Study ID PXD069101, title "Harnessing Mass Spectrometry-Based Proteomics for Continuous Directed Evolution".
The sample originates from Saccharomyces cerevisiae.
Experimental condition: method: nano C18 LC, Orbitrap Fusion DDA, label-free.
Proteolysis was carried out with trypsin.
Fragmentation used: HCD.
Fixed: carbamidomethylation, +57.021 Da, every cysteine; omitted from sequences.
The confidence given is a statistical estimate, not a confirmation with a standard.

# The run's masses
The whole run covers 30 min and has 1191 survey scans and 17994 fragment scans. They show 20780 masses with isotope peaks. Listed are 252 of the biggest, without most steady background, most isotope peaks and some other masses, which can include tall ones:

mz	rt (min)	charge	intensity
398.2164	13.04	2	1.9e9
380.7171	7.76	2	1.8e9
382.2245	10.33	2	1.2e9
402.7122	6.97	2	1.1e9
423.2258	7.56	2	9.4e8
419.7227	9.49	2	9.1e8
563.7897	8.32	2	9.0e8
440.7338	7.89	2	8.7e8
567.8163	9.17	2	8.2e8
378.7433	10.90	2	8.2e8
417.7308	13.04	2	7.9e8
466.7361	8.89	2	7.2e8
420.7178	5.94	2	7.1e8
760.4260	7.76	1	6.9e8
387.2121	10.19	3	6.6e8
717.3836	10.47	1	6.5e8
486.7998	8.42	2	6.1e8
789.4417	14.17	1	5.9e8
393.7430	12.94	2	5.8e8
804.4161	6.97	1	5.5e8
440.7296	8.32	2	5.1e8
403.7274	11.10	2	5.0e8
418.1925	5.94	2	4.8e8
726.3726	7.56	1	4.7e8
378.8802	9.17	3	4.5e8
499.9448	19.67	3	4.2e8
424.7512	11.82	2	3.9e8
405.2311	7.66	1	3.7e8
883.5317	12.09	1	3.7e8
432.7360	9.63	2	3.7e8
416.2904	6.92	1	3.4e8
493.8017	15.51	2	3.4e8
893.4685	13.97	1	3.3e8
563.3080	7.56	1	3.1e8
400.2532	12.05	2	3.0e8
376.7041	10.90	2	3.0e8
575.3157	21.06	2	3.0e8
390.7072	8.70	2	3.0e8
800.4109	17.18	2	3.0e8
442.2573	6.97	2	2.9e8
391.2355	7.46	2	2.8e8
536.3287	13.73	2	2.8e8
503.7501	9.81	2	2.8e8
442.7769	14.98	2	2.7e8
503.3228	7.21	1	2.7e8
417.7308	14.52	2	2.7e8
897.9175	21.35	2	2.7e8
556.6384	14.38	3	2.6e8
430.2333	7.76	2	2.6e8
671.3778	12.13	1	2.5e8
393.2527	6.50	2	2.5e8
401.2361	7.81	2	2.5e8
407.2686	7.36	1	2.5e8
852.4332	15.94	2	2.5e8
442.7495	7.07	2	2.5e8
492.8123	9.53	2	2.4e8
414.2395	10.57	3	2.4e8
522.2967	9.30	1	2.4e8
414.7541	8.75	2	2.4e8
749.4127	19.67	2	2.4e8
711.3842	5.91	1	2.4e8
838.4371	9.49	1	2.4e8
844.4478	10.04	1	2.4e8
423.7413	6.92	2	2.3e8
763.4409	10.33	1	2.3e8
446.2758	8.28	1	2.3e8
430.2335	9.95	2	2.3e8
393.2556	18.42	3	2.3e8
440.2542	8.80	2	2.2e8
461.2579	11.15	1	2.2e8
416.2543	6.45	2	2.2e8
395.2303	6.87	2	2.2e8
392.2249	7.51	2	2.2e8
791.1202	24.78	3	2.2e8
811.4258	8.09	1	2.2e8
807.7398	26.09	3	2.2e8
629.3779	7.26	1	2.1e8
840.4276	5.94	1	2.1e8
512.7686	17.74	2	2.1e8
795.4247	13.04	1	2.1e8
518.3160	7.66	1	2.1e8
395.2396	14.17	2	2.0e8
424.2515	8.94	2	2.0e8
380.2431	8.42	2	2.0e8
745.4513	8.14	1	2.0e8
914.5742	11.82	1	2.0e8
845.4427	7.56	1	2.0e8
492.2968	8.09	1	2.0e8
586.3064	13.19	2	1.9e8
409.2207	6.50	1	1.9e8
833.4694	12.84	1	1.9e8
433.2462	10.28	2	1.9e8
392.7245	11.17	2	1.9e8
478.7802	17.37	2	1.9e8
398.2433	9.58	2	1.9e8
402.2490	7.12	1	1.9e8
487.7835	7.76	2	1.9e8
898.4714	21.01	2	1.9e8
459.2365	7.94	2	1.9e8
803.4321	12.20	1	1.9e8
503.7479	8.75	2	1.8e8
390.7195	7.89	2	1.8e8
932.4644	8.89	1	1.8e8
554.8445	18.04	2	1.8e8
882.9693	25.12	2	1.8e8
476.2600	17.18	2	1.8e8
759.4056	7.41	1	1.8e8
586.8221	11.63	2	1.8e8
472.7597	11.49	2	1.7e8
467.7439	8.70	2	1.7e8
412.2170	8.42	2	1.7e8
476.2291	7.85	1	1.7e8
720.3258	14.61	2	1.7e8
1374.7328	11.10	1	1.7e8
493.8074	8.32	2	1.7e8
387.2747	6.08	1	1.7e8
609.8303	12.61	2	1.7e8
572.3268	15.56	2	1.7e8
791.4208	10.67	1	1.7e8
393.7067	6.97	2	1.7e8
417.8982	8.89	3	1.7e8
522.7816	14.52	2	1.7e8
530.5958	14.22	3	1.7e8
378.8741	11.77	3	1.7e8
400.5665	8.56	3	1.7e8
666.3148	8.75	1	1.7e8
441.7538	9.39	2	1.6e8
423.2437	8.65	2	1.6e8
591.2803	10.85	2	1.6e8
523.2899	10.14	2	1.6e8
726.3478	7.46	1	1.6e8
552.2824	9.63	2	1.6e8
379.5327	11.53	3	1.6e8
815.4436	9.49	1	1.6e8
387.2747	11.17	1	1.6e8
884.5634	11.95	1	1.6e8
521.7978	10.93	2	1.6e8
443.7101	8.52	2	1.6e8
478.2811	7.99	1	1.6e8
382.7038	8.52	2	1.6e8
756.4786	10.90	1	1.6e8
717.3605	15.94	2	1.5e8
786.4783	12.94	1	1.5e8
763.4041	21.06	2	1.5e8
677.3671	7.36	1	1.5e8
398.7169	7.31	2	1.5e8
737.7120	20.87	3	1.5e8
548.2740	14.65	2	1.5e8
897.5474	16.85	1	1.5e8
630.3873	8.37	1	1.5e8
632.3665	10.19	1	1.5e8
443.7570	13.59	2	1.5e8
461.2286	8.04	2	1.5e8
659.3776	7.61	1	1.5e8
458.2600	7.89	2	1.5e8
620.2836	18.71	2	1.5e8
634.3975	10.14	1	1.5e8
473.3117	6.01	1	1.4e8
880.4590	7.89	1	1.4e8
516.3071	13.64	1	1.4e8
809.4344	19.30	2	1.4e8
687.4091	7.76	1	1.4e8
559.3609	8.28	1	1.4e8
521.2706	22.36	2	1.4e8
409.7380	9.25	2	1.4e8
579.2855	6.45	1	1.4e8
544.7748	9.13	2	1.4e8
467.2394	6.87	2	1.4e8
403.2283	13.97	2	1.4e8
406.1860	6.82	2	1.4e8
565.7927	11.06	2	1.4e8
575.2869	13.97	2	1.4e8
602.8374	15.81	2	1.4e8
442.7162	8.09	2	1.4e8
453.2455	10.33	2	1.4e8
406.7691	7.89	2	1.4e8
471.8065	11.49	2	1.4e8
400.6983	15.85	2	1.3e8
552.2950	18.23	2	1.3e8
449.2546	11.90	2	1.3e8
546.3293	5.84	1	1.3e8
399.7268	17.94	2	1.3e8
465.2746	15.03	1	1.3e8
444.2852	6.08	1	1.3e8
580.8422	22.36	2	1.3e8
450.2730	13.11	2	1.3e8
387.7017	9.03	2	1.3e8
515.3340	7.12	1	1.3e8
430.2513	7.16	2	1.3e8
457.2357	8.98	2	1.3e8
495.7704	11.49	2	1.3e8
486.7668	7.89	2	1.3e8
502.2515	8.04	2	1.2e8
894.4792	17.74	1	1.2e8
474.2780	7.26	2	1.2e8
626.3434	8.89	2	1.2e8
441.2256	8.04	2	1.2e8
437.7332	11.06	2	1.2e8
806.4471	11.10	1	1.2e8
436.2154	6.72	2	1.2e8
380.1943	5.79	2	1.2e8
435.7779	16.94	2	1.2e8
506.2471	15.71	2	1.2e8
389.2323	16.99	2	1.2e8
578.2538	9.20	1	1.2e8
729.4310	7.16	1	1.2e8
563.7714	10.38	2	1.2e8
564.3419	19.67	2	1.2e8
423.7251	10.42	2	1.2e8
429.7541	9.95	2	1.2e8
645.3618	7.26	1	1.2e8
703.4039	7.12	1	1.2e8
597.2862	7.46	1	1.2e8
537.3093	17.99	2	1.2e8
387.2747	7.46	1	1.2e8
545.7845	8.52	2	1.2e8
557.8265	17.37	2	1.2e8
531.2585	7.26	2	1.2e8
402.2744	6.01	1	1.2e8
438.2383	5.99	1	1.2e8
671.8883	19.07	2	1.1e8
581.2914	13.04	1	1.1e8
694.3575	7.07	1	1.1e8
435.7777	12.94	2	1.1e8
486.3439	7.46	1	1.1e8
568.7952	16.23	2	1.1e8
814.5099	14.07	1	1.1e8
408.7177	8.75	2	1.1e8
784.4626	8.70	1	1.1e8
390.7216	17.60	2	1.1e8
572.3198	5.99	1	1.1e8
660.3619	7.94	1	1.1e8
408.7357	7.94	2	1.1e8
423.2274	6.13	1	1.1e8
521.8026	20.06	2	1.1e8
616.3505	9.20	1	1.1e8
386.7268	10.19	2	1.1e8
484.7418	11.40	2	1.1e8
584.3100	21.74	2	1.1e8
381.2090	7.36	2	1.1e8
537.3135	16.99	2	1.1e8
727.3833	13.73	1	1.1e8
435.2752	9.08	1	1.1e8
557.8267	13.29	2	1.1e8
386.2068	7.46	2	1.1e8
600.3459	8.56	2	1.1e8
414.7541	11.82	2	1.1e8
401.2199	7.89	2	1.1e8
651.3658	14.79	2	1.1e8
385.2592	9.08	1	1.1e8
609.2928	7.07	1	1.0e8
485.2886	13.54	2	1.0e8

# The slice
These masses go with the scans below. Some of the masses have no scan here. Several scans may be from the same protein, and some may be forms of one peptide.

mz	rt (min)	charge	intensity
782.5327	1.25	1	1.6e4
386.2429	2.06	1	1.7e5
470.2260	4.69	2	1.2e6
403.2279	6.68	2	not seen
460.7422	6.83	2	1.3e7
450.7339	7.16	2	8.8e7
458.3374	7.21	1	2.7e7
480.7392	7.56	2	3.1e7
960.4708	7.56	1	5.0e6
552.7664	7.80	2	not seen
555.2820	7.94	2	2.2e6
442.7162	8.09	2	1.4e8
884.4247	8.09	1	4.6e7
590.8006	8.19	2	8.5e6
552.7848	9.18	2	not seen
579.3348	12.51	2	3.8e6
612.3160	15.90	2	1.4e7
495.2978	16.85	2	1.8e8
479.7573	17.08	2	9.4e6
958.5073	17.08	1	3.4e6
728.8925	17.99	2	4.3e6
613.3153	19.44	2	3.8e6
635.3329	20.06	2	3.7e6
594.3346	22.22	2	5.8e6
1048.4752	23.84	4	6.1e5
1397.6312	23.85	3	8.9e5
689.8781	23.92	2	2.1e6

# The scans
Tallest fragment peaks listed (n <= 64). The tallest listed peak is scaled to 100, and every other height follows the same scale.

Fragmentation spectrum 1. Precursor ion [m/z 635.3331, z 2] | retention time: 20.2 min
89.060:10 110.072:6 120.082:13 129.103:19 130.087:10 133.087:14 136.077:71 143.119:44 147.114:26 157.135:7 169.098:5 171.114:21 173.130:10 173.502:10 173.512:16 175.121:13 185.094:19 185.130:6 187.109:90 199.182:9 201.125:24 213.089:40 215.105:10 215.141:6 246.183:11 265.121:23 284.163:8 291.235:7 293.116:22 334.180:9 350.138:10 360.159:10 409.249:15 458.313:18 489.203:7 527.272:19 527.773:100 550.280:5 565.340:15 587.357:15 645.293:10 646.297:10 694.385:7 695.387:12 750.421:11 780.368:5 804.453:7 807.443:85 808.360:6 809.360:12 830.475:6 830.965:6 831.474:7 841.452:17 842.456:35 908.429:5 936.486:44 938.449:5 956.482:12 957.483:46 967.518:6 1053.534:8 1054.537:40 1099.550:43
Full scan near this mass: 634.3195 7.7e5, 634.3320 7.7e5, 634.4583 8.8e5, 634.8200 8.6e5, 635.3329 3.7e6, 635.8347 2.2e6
Ion assignments: y(1) +R (175.12) | y(4) +GLL (458.31) | y(5) +E (587.36) | y(6) +Y (750.42) | y(7) +G (807.44) | y(8) +E (936.49) | y(9) +Y (1099.55) | y(9)^2 (550.28) | b(2) +AV (171.11) | b(3) +Y (334.18) | a(2) (143.12) | int(YEG) (350.14) | Y immonium (136.08)
Suggested sequence: AVYEGYEGLLR
Match probability: 99%
Protein: ATP-dependent 6-phosphofructokinase subunit alpha (PFK1, P16861)

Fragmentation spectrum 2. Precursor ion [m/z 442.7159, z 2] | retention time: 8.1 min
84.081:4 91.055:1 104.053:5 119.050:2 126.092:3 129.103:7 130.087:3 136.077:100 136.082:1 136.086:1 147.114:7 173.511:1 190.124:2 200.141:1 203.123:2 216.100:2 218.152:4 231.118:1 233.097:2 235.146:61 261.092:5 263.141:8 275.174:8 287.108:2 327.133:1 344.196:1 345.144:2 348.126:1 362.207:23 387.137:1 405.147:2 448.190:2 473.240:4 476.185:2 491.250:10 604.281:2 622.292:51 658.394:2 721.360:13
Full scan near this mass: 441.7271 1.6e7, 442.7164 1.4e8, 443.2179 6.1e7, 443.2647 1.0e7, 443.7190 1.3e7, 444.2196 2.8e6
Ion assignments: y(1) +K (147.11) | y(2) +A (218.15) | y(3) +G (275.17) | y(4) +S (362.21) | y(5) +E (491.25) | y(6) +M (622.29) | y(7) +V (721.36) | b(2) +YV (263.14) | y(1)-H2O (129.10) | y(1)-NH3 (130.09) | y(2)-H2O (200.14) | y(4)-H2O (344.20) | y(5)-H2O (473.24) | y(6)-H2O (604.28) | a(2) (235.15) | int(VM-CO) (203.12) | int(SGA) (216.10) | int(VM) (231.12) | int(ME-CO) (233.10) | int(ME) (261.09) | int(ESGA) (345.14) | int(MES) (348.13) | int(MESG) (405.15) | K-NH3 immonium (84.08) | M immonium (104.05) | Y immonium (136.08)
Suggested sequence: YVMESGAK
Match probability: 99%
Protein: Small ribosomal subunit protein uS3 (RPS3, P05750)

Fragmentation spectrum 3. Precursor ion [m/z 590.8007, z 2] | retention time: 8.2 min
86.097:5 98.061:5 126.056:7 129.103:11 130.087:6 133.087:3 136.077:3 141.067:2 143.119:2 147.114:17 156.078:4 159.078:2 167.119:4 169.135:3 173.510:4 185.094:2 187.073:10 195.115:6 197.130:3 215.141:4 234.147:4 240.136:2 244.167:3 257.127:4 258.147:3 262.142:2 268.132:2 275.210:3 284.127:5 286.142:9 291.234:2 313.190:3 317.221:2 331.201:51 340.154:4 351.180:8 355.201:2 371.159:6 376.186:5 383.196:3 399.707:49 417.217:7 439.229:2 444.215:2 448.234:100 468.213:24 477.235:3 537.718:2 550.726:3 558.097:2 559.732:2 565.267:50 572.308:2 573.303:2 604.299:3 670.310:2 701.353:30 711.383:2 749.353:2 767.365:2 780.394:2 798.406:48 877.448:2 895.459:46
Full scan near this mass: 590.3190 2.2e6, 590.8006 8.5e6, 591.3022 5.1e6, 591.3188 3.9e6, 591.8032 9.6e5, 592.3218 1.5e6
Ion assignments: y(1) +K (147.11) | y(2) +S (234.15) | y(3) +P (331.20) | y(6) +SAD (604.30) | y(7) +P (701.35) | y(7)^2 (351.18) | y(8) +P (798.41) | y(8)^2 (399.71) | y(9) +P (895.46) | y(9)^2 (448.23) | b(2) +AD (187.07) | b(3) +V (286.14) | b(4) +P (383.20) | y(1)-H2O (129.10) | y(1)-NH3 (130.09) | y(3)-H2O (313.19) | y(8)-H2O (780.39) | y(9)-H2O (877.45) | y(9)-H2O^2 (439.23) | b(3)-H2O (268.13) | a(2) (159.08) | a(3) (258.15) | a(4) (355.20) | int(PP-CO) (167.12) | int(VP-CO) (169.14) | int(PS) (185.09) | int(PP) (195.12) | int(VP) (197.13) | int(ADP) (284.13) | int(PSAD) (371.16) | int(PPSAD) (468.21) | int(PPPSAD) (565.27)
Suggested sequence: ADVPPPSADPSK
Match probability: 99%
Protein: Suppressor protein STM1 (STM1, P39015)

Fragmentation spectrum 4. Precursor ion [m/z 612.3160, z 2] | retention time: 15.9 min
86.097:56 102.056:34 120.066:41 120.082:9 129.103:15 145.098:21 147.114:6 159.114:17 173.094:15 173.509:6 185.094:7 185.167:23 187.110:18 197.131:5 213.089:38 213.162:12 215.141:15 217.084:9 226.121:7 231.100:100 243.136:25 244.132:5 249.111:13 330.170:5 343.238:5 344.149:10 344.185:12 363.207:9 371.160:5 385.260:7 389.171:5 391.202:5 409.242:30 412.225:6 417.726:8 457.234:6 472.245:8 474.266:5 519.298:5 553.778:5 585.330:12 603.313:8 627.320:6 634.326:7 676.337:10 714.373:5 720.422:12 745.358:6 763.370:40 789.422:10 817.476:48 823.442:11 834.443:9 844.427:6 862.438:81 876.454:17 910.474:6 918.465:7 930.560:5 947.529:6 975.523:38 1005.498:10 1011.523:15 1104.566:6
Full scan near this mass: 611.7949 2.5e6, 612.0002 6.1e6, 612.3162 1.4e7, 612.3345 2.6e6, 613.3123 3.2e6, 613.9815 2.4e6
Ion assignments: y(1) +T (120.07) | y(2) +E (249.11) | b(2) +VS (187.11) | b(3) +G (244.13) | b(4) +F (391.20) | b(5) +K (519.30) | b(6) +D (634.33) | b(7) +E (763.37) | b(8) +V (862.44) | b(9) +L (975.52) | b(10) +E (1104.57) | y(1)-H2O (102.06) | y(2)-H2O (231.10) | y(3)-H2O (344.19) | y(10)-H2O^2 (553.78) | b(3)-H2O (226.12) | b(7)-H2O (745.36) | b(8)-H2O (844.43) | a(2) (159.11) | a(4) (363.21) | a(8) (834.44) | a(9) (947.53) | precursor-H2O^2 (603.31) | int(VL-CO) (185.17) | int(VL) (213.16) | int(LE-CO) (215.14) | int(LE) (243.14) | int(DEV) (344.15) | int(DEVL) (457.23) | int(KDEV) (472.25) | L/I immonium (86.10) | F immonium (120.08)
Suggested sequence: VSGFKDEVLET
Match probability: 99%
Protein: Small ribosomal subunit protein eS1B (RPS1B, P23248)

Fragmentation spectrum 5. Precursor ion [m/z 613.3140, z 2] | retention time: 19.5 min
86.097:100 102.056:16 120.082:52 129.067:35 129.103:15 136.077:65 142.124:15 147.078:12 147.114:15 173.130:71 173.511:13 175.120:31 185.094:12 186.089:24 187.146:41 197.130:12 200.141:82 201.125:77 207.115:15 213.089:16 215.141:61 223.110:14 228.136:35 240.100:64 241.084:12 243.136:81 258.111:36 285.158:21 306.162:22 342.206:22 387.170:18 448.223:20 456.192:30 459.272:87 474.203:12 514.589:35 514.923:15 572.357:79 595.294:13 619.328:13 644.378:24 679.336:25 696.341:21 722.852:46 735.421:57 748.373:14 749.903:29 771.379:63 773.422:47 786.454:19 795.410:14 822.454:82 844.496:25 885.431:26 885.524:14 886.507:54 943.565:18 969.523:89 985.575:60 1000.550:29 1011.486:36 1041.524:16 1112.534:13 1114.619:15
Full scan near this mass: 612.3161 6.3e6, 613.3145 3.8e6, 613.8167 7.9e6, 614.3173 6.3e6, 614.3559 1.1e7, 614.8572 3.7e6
Ion assignments: y(1) +K (147.11) | y(3) +WD (448.22) | y(4) +F (595.29) | y(5) +T (696.34) | y(6) +V (795.41) | y(8) +SE (1011.49) | y(9) +T (1112.53) | b(2) +IT (215.14) | y(1)-H2O (129.10) | b(2)-H2O (197.13) | a(2) (187.15) | L/I immonium (86.10) | E immonium (102.06) | F immonium (120.08)
Suggested sequence: ITSEVTFWDK
Match probability: 99%
Protein: Signal peptidase complex subunit 3 (SPC3, Q12133)

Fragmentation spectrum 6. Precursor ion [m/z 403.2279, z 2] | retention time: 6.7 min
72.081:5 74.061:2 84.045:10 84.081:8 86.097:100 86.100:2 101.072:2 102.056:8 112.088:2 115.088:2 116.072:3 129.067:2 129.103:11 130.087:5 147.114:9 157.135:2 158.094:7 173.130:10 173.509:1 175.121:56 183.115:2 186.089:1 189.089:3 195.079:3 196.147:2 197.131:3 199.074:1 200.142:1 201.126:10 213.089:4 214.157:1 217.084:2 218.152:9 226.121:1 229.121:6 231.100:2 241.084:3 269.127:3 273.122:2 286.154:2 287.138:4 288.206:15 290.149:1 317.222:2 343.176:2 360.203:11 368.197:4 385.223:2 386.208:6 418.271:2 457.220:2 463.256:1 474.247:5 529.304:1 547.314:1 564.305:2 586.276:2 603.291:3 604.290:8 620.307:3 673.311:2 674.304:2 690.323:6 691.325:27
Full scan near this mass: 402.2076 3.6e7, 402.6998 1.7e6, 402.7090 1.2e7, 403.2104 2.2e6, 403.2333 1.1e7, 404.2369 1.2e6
Ion assignments: y(1) +K (147.11) | y(2) +A (218.15) | y(5) +GST (463.26) | y(6) +T (564.31) | y(1)-H2O (129.10) | y(1)-NH3 (130.09) | y(2)-NH3 (201.13) | a(1) (101.07) | a(2) (214.16) | T immonium (74.06) | Q-NH3 immonium (84.05) | K-NH3 immonium (84.08) | L/I immonium (86.10)
Suggested sequence: QITGSTAK
Match probability: 95%
Protein: Tryptophan--tRNA ligase, cytoplasmic (WRS1, Q12109)

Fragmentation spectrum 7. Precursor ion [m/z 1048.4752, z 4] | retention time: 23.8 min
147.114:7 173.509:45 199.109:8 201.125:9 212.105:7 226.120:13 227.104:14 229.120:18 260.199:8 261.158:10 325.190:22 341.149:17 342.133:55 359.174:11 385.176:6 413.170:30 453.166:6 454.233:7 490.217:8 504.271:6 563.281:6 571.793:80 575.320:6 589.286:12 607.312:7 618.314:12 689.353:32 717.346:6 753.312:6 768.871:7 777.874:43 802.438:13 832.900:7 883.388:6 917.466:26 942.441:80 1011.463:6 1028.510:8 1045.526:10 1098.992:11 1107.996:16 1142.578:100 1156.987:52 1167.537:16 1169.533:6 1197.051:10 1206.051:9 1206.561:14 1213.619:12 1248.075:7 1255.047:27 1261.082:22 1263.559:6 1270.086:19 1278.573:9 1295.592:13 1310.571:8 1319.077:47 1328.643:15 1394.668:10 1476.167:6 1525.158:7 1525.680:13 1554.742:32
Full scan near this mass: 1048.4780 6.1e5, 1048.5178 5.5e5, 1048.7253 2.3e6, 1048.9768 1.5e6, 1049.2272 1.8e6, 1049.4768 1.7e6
Ion assignments: y(1) +K (147.11) | y(2) +L (260.20) | y(4) +DE (504.27) | y(5) +N (618.31) | y(6) +A (689.35) | y(7) +I (802.44) | y(8) +D (917.47) | y(9) +Q (1045.53) | y(10) +P (1142.58) | y(10)^2 (571.79) | y(11) +A (1213.62) | y(11)^2 (607.31) | y(12) +D (1328.64) | y(14) +PE (1554.74) | y(14)^2 (777.87) | b(2) +VE (229.12) | b(20)^2 (1156.99) | b(22)^2 +PV (1255.05) | b(23)^2 +Q (1319.08) | b(27)^2 (1525.16) | y(10)-NH3^2 (563.28) | y(14)-H2O^2 (768.87) | y(15)-H2O^2 (832.90) | b(20)-H3PO4^2 (1108.00) | b(22)-H3PO4^2 (1206.05) | b(23)-H3PO4^2 (1270.09) | b(23)-NH3^2 (1310.57) | b(27)-H3PO4^2 (1476.17) | a(2) (201.13) | int(EP-CO) (199.11) | int(QP) (226.12) | int(EP) (227.10) | int(PVQ) (325.19) | int(PQD) (341.15) | int(PED) (342.13) | int(PEDA) (413.17) | int(EPVQ) (454.23) | b(22)-H3PO4^2 M+1 (1206.56)
Suggested sequence: VEVT(+79.97)SEDEKELESAAYDHAEPVQPEDAPQDIANDELK
Match probability: 65%
Runners-up: VEVTS(+79.97)EDEKELESAAYDHAEPVQPEDAPQDIANDELK (15%); VEVTSEDEKELES(+79.97)AAYDHAEPVQPEDAPQDIANDELK (10%)
Protein: 3-isopropylmalate dehydratase (LEU1, P07264)

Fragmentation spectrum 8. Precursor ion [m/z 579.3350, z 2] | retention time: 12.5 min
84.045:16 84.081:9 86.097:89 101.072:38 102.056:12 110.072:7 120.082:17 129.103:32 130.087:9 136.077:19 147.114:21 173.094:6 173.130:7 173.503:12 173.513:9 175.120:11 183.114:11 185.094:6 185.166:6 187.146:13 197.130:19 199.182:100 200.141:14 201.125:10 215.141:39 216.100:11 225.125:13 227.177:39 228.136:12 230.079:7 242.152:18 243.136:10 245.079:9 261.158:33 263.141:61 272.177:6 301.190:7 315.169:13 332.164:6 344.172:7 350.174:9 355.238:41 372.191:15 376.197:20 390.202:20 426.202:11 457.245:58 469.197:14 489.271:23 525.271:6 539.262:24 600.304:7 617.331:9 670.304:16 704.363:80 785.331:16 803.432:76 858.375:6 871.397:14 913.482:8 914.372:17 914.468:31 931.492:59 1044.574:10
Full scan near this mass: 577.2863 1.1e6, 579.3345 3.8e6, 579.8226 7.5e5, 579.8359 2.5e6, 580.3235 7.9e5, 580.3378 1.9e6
Ion assignments: y(1) +K (147.11) | y(2) +N (261.16) | y(3) +E (390.20) | y(4) +V (489.27) | y(5) +Q (617.33) | y(6) +S (704.36) | y(7) +V (803.43) | y(8) +Q (931.49) | y(9) +L (1044.57) | b(2) +LL (227.18) | b(3) +Q (355.24) | y(1)-H2O (129.10) | y(1)-NH3 (130.09) | y(3)-H2O (372.19) | y(5)-NH3 (600.30) | y(6)-NH3^2 (344.17) | y(8)-H2O (913.48) | y(8)-NH3 (914.47) | y(8)-H2O^2 (457.25) | a(2) (199.18) | int(QV-CO) (200.14) | int(SQ) (216.10) | int(QV) (228.14) | int(LQ) (242.15) | int(QVS) (315.17) | E-H2O immonium (84.05) | K-NH3 immonium (84.08) | L/I immonium (86.10) | Q immonium (101.07) | E immonium (102.06)
Suggested sequence: LLQVSQVENK
Match probability: 99%
Protein: Ureidoglycolate lyase (DAL3, P32459)

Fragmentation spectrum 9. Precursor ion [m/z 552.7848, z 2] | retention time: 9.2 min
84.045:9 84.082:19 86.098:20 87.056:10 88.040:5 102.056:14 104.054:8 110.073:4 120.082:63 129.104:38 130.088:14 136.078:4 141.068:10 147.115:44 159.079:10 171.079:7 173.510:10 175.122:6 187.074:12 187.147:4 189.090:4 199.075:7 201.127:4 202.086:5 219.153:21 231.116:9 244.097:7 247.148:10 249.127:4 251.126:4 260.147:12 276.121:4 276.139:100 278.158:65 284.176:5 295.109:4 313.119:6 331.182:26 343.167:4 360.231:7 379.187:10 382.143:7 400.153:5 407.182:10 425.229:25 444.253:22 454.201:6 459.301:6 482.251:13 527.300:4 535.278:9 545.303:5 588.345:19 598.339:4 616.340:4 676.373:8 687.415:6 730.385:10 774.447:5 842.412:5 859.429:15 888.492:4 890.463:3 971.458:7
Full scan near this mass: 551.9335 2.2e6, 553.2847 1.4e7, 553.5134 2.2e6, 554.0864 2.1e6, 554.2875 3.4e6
Ion assignments: y(1) +K (147.12) | y(3) +NV (360.23) | y(4) +V (459.30) | y(5) +E (588.35) | y(6) +V (687.42) | y(7) +S (774.45) | y(8) +N (888.49) | y(1)-H2O (129.10) | y(1)-NH3 (130.09) | b(2)-H2O (199.08) | b(3)-H2O (313.12) | b(4)-H2O (400.15) | a(1) (102.06) | a(2) (189.09) | E-H2O immonium (84.05) | K-NH3 immonium (84.08) | N immonium (87.06)
Suggested sequence: ESNSVEVNVK
Match probability: 99%
Protein: Actin-interacting protein 1 (AIP1, P46680)

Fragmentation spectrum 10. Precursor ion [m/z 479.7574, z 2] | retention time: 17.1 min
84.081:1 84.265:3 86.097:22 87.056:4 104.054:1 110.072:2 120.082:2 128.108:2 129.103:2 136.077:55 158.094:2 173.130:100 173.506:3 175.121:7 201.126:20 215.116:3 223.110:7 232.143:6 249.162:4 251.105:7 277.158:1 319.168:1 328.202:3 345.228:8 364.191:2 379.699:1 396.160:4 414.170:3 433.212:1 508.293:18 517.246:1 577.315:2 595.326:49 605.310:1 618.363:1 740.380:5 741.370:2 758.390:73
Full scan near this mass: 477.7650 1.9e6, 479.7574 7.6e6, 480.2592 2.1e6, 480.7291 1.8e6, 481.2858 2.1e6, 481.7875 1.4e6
Ion assignments: y(1) +R (175.12) | y(2) +G (232.14) | y(3) +I (345.23) | y(4) +Y (508.29) | y(5) +S (595.33) | y(6) +Y (758.39) | y(6)^2 (379.70) | b(2) +SL (201.13) | b(3) +Y (364.19) | y(1)-NH3 (158.09) | y(2)-NH3 (215.12) | y(3)-NH3 (328.20) | y(5)-H2O (577.32) | y(6)-H2O (740.38) | y(6)-NH3 (741.37) | b(4)-H2O (433.21) | a(2) (173.13) | int(YS-CO) (223.11) | int(LY-CO) (249.16) | int(YS) (251.11) | int(LY) (277.16) | int(YSY-H2O) (396.16) | int(YSY) (414.17) | L/I immonium (86.10) | Y immonium (136.08)
Suggested sequence: SLYSYIGR
Match probability: 99%
Protein: Tryptophan synthase (TRP5, P00931)

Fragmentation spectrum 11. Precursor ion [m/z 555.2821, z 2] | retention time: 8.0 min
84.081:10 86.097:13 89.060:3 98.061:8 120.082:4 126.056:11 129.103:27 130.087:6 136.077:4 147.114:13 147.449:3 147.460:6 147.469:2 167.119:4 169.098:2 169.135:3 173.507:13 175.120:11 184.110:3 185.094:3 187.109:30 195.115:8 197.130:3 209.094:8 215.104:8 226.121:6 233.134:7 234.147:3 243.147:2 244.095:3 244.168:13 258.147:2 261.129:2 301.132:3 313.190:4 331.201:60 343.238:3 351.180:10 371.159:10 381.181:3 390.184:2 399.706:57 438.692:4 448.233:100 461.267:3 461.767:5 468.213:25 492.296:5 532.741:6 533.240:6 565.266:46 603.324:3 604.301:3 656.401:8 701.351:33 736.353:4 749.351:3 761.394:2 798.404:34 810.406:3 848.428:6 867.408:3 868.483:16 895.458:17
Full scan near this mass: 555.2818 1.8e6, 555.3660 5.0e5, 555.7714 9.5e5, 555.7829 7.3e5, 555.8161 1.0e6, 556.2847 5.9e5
Relative to scan 3, this peptide measures about 71.04 Da lighter. Shared peaks include that scan's y(3), y(6), y(7), y(7)^2, y(8), y(8)^2, y(9) and y(9)^2. Moved by the same mass: scan 3's b(3) to 215.10 (b(2) here).
Ion assignments: y(1) +K (147.11) | y(2) +S (234.15) | y(3) +P (331.20) | y(6) +SAD (604.30) | y(7) +P (701.35) | y(7)^2 (351.18) | y(8) +P (798.40) | y(8)^2 (399.71) | y(9) +P (895.46) | y(9)^2 (448.23) | b(2) +DV (215.10) | y(1)-H2O (129.10) | y(1)-NH3 (130.09) | y(3)-H2O (313.19) | a(2) (187.11) | int(PP-CO) (167.12) | int(VP-CO) (169.14) | int(PS) (185.09) | int(PP) (195.12) | int(VP) (197.13) | int(PSAD) (371.16) | int(PPSAD) (468.21) | int(PPPSAD) (565.27) | K-NH3 immonium (84.08)
Suggested sequence: DVPPPSADPSK
Match probability: 99%
Protein: Suppressor protein STM1 (STM1, P39015)

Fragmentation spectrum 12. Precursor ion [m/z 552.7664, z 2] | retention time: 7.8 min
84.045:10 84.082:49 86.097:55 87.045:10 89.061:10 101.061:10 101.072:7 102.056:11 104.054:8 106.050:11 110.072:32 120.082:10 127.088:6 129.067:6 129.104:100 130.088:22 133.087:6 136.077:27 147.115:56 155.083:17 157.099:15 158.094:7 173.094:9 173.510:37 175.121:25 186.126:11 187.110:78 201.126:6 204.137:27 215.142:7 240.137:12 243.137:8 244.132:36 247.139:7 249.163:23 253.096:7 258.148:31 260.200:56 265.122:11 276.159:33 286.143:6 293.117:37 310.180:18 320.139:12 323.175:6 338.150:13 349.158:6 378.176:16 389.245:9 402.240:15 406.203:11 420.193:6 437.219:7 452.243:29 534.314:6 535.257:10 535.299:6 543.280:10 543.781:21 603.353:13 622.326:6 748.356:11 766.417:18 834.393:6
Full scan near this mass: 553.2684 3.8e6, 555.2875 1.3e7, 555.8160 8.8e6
Ion assignments: none
Suggested sequence: none found

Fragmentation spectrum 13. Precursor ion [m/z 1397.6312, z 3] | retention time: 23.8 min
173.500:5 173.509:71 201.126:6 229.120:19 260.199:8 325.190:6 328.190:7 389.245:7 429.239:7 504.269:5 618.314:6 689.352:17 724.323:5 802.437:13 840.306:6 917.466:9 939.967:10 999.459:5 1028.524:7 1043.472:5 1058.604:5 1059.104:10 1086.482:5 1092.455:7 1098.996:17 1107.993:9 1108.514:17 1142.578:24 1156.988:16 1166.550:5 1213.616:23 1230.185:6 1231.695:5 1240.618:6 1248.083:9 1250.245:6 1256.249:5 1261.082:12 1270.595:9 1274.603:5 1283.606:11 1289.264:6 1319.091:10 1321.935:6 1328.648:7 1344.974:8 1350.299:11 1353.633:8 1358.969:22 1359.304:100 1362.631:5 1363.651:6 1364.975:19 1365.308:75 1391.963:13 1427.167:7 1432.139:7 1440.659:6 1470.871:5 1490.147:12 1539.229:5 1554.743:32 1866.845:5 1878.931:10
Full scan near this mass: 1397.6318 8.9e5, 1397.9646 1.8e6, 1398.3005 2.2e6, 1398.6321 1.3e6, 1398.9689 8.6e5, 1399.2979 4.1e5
Ion assignments: y(2) +LK (260.20) | y(3) +E (389.25) | y(4) +D (504.27) | y(5) +N (618.31) | y(6) +A (689.35) | y(7) +I (802.44) | y(8) +D (917.47) | y(10) +PQ (1142.58) | y(11) +A (1213.62) | y(12) +D (1328.65) | y(14) +PE (1554.74) | y(17) +PVQ (1878.93) | y(17)^2 (939.97) | b(2) +VE (229.12) | b(3) +V (328.19) | b(4) +T (429.24) | b(7) +S(+79.97)ED (840.31) | b(19)^2 (1092.46) | b(20)^2 +E (1156.99) | b(23)^2 +PVQ (1319.09) | b(25)^2 +PE (1432.14) | y(13)-NH3 (1440.66) | y(23)-NH3^2 (1274.60) | y(25)-NH3^2 (1353.63) | y(28)-NH3^2 (1539.23) | b(19)-H3PO4^2 (1043.47) | b(20)-H3PO4^2 (1107.99) | a(2) (201.13) | precursor-H3PO4^3 (1364.98) | precursor-NH3^3 (1391.96) | int(PVQ) (325.19) | precursor-H3PO4^3 M+1 (1365.31)
Suggested sequence: VEVTS(+79.97)EDEKELESAAYDHAEPVQPEDAPQDIANDELK
Match probability: 55%
Runners-up: VEVT(+79.97)SEDEKELESAAYDHAEPVQPEDAPQDIANDELK (25%); VEVTSEDEKELES(+79.97)AAYDHAEPVQPEDAPQDIANDELK (10%)
Protein: 3-isopropylmalate dehydratase (LEU1, P07264)

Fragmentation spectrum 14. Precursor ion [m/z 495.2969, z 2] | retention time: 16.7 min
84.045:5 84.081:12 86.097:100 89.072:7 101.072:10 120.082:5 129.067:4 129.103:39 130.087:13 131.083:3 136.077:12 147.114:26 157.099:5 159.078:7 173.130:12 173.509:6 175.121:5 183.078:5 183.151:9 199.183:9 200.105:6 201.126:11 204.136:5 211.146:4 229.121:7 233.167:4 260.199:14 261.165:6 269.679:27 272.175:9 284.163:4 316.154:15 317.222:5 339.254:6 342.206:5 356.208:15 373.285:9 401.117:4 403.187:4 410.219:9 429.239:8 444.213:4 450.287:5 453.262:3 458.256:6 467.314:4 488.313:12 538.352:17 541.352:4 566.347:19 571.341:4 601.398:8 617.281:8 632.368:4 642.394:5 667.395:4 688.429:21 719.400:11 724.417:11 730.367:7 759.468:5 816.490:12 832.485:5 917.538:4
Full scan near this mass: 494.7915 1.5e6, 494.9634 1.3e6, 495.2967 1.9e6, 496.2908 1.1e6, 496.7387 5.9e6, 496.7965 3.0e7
Ion assignments: none
Suggested sequence: none found

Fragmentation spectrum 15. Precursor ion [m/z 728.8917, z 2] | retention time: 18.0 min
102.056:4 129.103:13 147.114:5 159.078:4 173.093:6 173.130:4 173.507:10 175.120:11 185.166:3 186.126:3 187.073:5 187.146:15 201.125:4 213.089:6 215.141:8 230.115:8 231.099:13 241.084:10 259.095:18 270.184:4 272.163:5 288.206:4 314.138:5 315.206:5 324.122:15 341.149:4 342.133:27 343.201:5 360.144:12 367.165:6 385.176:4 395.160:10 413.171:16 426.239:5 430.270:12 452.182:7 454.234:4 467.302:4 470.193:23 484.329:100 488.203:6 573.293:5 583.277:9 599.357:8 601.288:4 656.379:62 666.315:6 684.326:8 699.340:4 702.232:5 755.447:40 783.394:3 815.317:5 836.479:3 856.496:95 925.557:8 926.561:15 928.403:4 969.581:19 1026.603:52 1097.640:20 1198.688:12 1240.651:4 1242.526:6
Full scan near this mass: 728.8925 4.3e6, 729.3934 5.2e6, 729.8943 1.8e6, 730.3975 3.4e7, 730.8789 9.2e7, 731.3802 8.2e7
Ion assignments: y(1) +R (175.12) | y(2) +L (288.21) | y(4) +PV (484.33) | y(5) +D (599.36) | y(6) +G (656.38) | y(7) +V (755.45) | y(8) +T (856.50) | y(9) +L (969.58) | y(10) +G (1026.60) | y(11) +A (1097.64) | y(12) +T (1198.69) | b(2) +EE (259.10) | b(3) +T (360.14) | b(5) +AG (488.20) | b(6) +L (601.29) | y(4)-NH3 (467.30) | b(2)-H2O (241.08) | b(3)-H2O (342.13) | b(4)-H2O (413.17) | b(5)-H2O (470.19) | b(6)-H2O (583.28) | b(7)-H2O (684.33) | b(8)-H2O (783.39) | a(1) (102.06) | a(2) (231.10) | a(6) (573.29) | int(TA) (173.09) | int(TV-CO) (173.13) | int(LT-CO) (187.15) | int(TV) (201.13) | int(DP) (213.09) | int(LT) (215.14) | int(TAG) (230.12) | int(GLT) (272.16) | int(TAGL) (343.20)
Suggested sequence: EETAGLTVGDPVLR
Match probability: 99%
Protein: V-type proton ATPase catalytic subunit A (VMA1, P17255)

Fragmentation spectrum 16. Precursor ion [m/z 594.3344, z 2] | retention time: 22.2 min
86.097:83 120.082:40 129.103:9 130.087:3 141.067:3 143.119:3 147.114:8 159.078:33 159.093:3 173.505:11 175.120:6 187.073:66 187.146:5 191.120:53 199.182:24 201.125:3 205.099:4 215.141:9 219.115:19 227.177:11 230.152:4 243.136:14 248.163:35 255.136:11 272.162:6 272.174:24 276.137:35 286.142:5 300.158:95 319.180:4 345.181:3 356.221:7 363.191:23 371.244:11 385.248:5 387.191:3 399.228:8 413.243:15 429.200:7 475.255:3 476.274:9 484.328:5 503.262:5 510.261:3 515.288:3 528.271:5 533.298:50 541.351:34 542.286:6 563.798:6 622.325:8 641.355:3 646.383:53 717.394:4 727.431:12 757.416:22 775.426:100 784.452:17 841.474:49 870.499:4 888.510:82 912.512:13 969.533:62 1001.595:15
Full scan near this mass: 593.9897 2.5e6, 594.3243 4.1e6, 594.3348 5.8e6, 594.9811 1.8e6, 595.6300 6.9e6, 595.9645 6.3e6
Ion assignments: y(1) +K (147.11) | y(2) +T (248.16) | y(3) +D (363.19) | y(4) +L (476.27) | y(5) +G (533.30) | y(6) +L (646.38) | y(7) +E (775.43) | y(8) +I (888.51) | y(9) +L (1001.60) | b(2) +DA (187.07) | b(3) +L (300.16) | b(4) +I (413.24) | b(5) +E (542.29) | y(1)-H2O (129.10) | y(1)-NH3 (130.09) | y(2)-H2O (230.15) | y(3)-H2O (345.18) | y(5)-H2O (515.29) | y(7)-H2O (757.42) | y(8)-H2O (870.50) | a(2) (159.08) | a(3) (272.16) | a(4) (385.25) | int(LI-CO) (199.18) | int(IE-CO) (215.14) | int(LI) (227.18) | int(IE) (243.14) | int(GLD) (286.14) | int(LIE) (356.22) | int(GLDT) (387.19) | int(LGLD) (399.23) | L/I immonium (86.10)
Suggested sequence: DALIELGLDTK
Match probability: 99%
Protein: ATP-dependent 6-phosphofructokinase subunit alpha (PFK1, P16861)

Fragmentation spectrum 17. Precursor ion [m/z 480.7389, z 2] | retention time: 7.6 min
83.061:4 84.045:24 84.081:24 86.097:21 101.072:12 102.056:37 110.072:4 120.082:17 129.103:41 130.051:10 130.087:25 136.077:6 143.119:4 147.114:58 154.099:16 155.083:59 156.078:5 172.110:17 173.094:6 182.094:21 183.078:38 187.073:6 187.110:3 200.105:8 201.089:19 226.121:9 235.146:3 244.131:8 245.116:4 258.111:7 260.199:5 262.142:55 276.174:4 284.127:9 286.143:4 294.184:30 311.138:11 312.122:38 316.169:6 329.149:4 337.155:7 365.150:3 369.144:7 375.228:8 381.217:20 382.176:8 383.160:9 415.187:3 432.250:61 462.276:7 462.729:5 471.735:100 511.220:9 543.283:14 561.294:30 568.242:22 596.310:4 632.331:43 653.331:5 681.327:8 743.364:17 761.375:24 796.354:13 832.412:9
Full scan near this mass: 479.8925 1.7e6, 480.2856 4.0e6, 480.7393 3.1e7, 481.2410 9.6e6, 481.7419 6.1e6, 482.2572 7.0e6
Ion assignments: y(1) +K (147.11) | y(2) +D (262.14) | y(3) +L (375.23) | y(4) +G (432.25) | y(5) +E (561.29) | y(6) +A (632.33) | y(7) +E (761.38) | y(8) +A (832.41) | b(2) +QA (200.11) | b(3) +E (329.15) | y(1)-H2O (129.10) | y(1)-NH3 (130.09) | y(2)-H2O (244.13) | y(2)-NH3 (245.12) | y(5)-H2O (543.28) | y(7)-H2O (743.36) | b(2)-H2O (182.09) | b(2)-NH3 (183.08) | b(3)-H2O (311.14) | b(3)-NH3 (312.12) | b(4)-H2O (382.18) | b(4)-NH3 (383.16) | b(5)-H2O (511.22) | b(6)-H2O (568.24) | b(7)-H2O (681.33) | b(8)-H2O (796.35) | a(1) (101.07) | a(2) (172.11) | precursor-H2O^2 (471.74) | int(AE-CO) (173.09) | int(EG) (187.07) | int(AE) (201.09) | int(AEG) (258.11) | int(GLD) (286.14) | int(EGLD) (415.19) | E-H2O immonium (84.05) | K-NH3 immonium (84.08) | L/I immonium (86.10) | E immonium (102.06)
Suggested sequence: QAEAEGLDK
Match probability: 99%
Protein: 3-isopropylmalate dehydratase (LEU1, P07264)

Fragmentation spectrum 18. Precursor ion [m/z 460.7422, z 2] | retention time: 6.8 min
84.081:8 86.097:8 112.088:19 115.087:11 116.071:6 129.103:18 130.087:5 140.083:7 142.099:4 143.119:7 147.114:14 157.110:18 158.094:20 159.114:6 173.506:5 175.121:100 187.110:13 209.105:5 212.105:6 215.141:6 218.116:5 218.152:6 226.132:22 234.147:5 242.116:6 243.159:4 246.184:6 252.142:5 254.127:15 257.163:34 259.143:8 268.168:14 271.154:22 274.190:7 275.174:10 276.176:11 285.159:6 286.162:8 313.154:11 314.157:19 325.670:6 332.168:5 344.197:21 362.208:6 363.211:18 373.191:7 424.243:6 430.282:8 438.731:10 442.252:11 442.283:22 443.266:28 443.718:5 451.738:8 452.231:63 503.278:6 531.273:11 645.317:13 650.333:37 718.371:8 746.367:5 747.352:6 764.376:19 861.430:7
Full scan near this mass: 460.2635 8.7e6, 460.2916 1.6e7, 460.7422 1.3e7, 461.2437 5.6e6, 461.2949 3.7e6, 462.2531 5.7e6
Ion assignments: y(1) +R (175.12) | y(5) (650.33) | y(5)^2 (325.67) | y(6) +N (764.38) | b(2) +RN (271.15) | b(4) +PY (531.27) | b(5) +N (645.32) | b(6) +T (746.37) | y(1)-H2O (157.11) | y(1)-NH3 (158.09) | y(2)-NH3 (259.14) | y(3)-NH3 (373.19) | y(6)-NH3 (747.35) | b(2)-NH3 (254.13) | b(5)-H2O^2 (314.16) | a(2) (243.16) | a(4) (503.28) | a(6) (718.37) | precursor-H2O^2 (451.74) | precursor-NH3^2 (452.23) | int(NP) (212.11) | R-NH3 immonium (112.09)
Suggested sequence: RNPYNTR
Match probability: 99%
Protein: Large ribosomal subunit protein eL34A (RPL34A, P87262) (or a close relative)

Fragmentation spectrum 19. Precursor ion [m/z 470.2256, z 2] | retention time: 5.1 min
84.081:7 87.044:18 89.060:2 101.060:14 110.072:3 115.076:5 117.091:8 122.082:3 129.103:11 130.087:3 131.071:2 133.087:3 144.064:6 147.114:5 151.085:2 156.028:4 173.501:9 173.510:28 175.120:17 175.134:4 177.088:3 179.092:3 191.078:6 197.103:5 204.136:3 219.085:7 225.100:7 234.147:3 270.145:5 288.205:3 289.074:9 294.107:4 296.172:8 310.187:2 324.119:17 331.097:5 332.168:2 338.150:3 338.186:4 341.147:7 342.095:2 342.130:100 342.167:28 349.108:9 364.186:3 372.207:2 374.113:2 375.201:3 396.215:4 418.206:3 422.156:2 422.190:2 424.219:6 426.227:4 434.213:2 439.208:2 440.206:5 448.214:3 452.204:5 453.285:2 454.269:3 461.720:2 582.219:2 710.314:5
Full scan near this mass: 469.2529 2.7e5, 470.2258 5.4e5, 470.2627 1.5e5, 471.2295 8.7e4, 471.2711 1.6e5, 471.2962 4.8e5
Ion assignments: none
Suggested sequence: unknown

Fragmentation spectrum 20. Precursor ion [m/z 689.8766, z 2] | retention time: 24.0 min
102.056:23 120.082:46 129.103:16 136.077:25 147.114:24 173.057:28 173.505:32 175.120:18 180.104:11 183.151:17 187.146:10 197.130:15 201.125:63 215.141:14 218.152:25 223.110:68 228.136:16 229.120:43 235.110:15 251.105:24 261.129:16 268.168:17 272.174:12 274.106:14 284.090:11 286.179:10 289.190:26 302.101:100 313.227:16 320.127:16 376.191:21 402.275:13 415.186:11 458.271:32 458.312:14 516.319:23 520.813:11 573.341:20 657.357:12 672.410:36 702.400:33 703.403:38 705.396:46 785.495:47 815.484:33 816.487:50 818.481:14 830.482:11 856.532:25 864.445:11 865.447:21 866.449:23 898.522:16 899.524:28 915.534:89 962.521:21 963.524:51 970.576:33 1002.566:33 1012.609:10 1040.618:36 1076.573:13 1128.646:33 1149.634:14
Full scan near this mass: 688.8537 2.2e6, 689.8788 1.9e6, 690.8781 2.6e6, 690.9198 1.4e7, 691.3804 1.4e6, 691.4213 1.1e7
Ion assignments: y(1) +R (175.12) | y(4) +LVA (458.31) | y(5) +D (573.34) | y(6) +V (672.41) | y(7) +L (785.50) | y(8) +A (856.53) | y(9) +N (970.58) | y(11) +SA (1128.65) | b(2) +SY (251.11) | b(3)-H2O (320.13) | a(2) (223.11) | Y immonium (136.08)
Suggested sequence: SYSANALVDLVAR
Match probability: 99%
Protein: Elongator complex protein 3 (ELP3, Q02908)

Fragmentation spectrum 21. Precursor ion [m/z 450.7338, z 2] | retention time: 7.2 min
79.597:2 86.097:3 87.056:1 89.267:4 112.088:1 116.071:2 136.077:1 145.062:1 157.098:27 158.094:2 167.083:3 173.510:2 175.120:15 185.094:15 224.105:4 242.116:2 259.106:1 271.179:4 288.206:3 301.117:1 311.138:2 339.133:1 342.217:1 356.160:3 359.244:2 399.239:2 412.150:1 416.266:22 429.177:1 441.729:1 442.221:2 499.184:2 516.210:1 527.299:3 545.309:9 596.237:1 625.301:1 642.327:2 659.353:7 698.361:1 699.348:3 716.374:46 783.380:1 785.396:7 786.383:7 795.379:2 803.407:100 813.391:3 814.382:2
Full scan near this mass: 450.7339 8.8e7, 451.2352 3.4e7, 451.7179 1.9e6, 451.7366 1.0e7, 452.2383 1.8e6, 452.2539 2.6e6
Ion assignments: y(1) +R (175.12) | y(2) +I (288.21) | y(3) +A (359.24) | y(4) +G (416.27) | y(5) +E (545.31) | y(6) +N (659.35) | y(7) +G (716.37) | y(8) +S (803.41) | b(2) +PS (185.09) | b(3) +G (242.12) | b(4) +N (356.16) | y(1)-NH3 (158.09) | y(2)-NH3 (271.18) | y(3)-NH3 (342.22) | y(4)-NH3 (399.24) | y(5)-H2O (527.30) | y(6)-NH3 (642.33) | y(7)-H2O (698.36) | y(7)-NH3 (699.35) | y(8)-H2O (785.40) | y(8)-NH3 (786.38) | b(2)-H2O (167.08) | b(3)-H2O (224.11) | b(4)-NH3 (339.13) | b(7)-NH3 (596.24) | a(2) (157.10) | precursor-H2O^2 (441.73) | precursor-NH3^2 (442.22) | int(SG) (145.06) | int(SGN) (259.11) | int(GNE) (301.12) | L/I immonium (86.10) | N immonium (87.06) | R-NH3 immonium (112.09)
Suggested sequence: PSGNEGAIR
Match probability: 99%
Protein: Suppressor protein STM1 (STM1, P39015)

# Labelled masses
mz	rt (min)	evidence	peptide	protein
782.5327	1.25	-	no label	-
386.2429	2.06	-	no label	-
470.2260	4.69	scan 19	no label	-
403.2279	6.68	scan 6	QITGSTAK	WRS1
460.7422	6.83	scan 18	RNPYNTR	RPL34A (or a close relative)
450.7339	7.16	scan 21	PSGNEGAIR	STM1
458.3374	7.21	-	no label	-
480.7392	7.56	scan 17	QAEAEGLDK	LEU1
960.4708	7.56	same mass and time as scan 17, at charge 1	QAEAEGLDK	LEU1
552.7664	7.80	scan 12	no label	-
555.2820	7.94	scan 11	DVPPPSADPSK	STM1
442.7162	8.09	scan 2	YVMESGAK	RPS3
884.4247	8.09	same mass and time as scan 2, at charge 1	YVMESGAK	RPS3
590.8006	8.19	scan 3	ADVPPPSADPSK	STM1
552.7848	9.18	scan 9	ESNSVEVNVK	AIP1
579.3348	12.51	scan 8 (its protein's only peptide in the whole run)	LLQVSQVENK	DAL3 (rests on one peptide)
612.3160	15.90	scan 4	VSGFKDEVLET	RPS1B
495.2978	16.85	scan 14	no label	-
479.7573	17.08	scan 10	SLYSYIGR	TRP5
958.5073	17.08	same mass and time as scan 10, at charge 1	SLYSYIGR	TRP5
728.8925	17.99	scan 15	EETAGLTVGDPVLR	VMA1
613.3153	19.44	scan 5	ITSEVTFWDK	SPC3
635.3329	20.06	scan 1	AVYEGYEGLLR	PFK1
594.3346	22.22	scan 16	DALIELGLDTK	PFK1
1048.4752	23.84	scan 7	VEVT(+79.97)SEDEKELESAAYDHAEPVQPEDAPQDIANDELK (site uncertain)	LEU1
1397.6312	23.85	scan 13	VEVTS(+79.97)EDEKELESAAYDHAEPVQPEDAPQDIANDELK (site uncertain)	LEU1
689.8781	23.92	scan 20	SYSANALVDLVAR	ELP3

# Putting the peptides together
- Scans 1 and 16: 2 peptides of ATP-dependent 6-phosphofructokinase subunit alpha (PFK1, P16861). These scans cover residues 240-250 and 472-482 of its 987 residues.
- Scans 3, 11 and 21: 3 peptides of Suppressor protein STM1 (STM1, P39015). These scans cover residues 35-46 and 54-62 of its 273 residues.
- Scans 7, 13 and 17: 2 peptides of 3-isopropylmalate dehydratase (LEU1, P07264). These scans cover residues 399-407 and 491-527 of its 779 residues.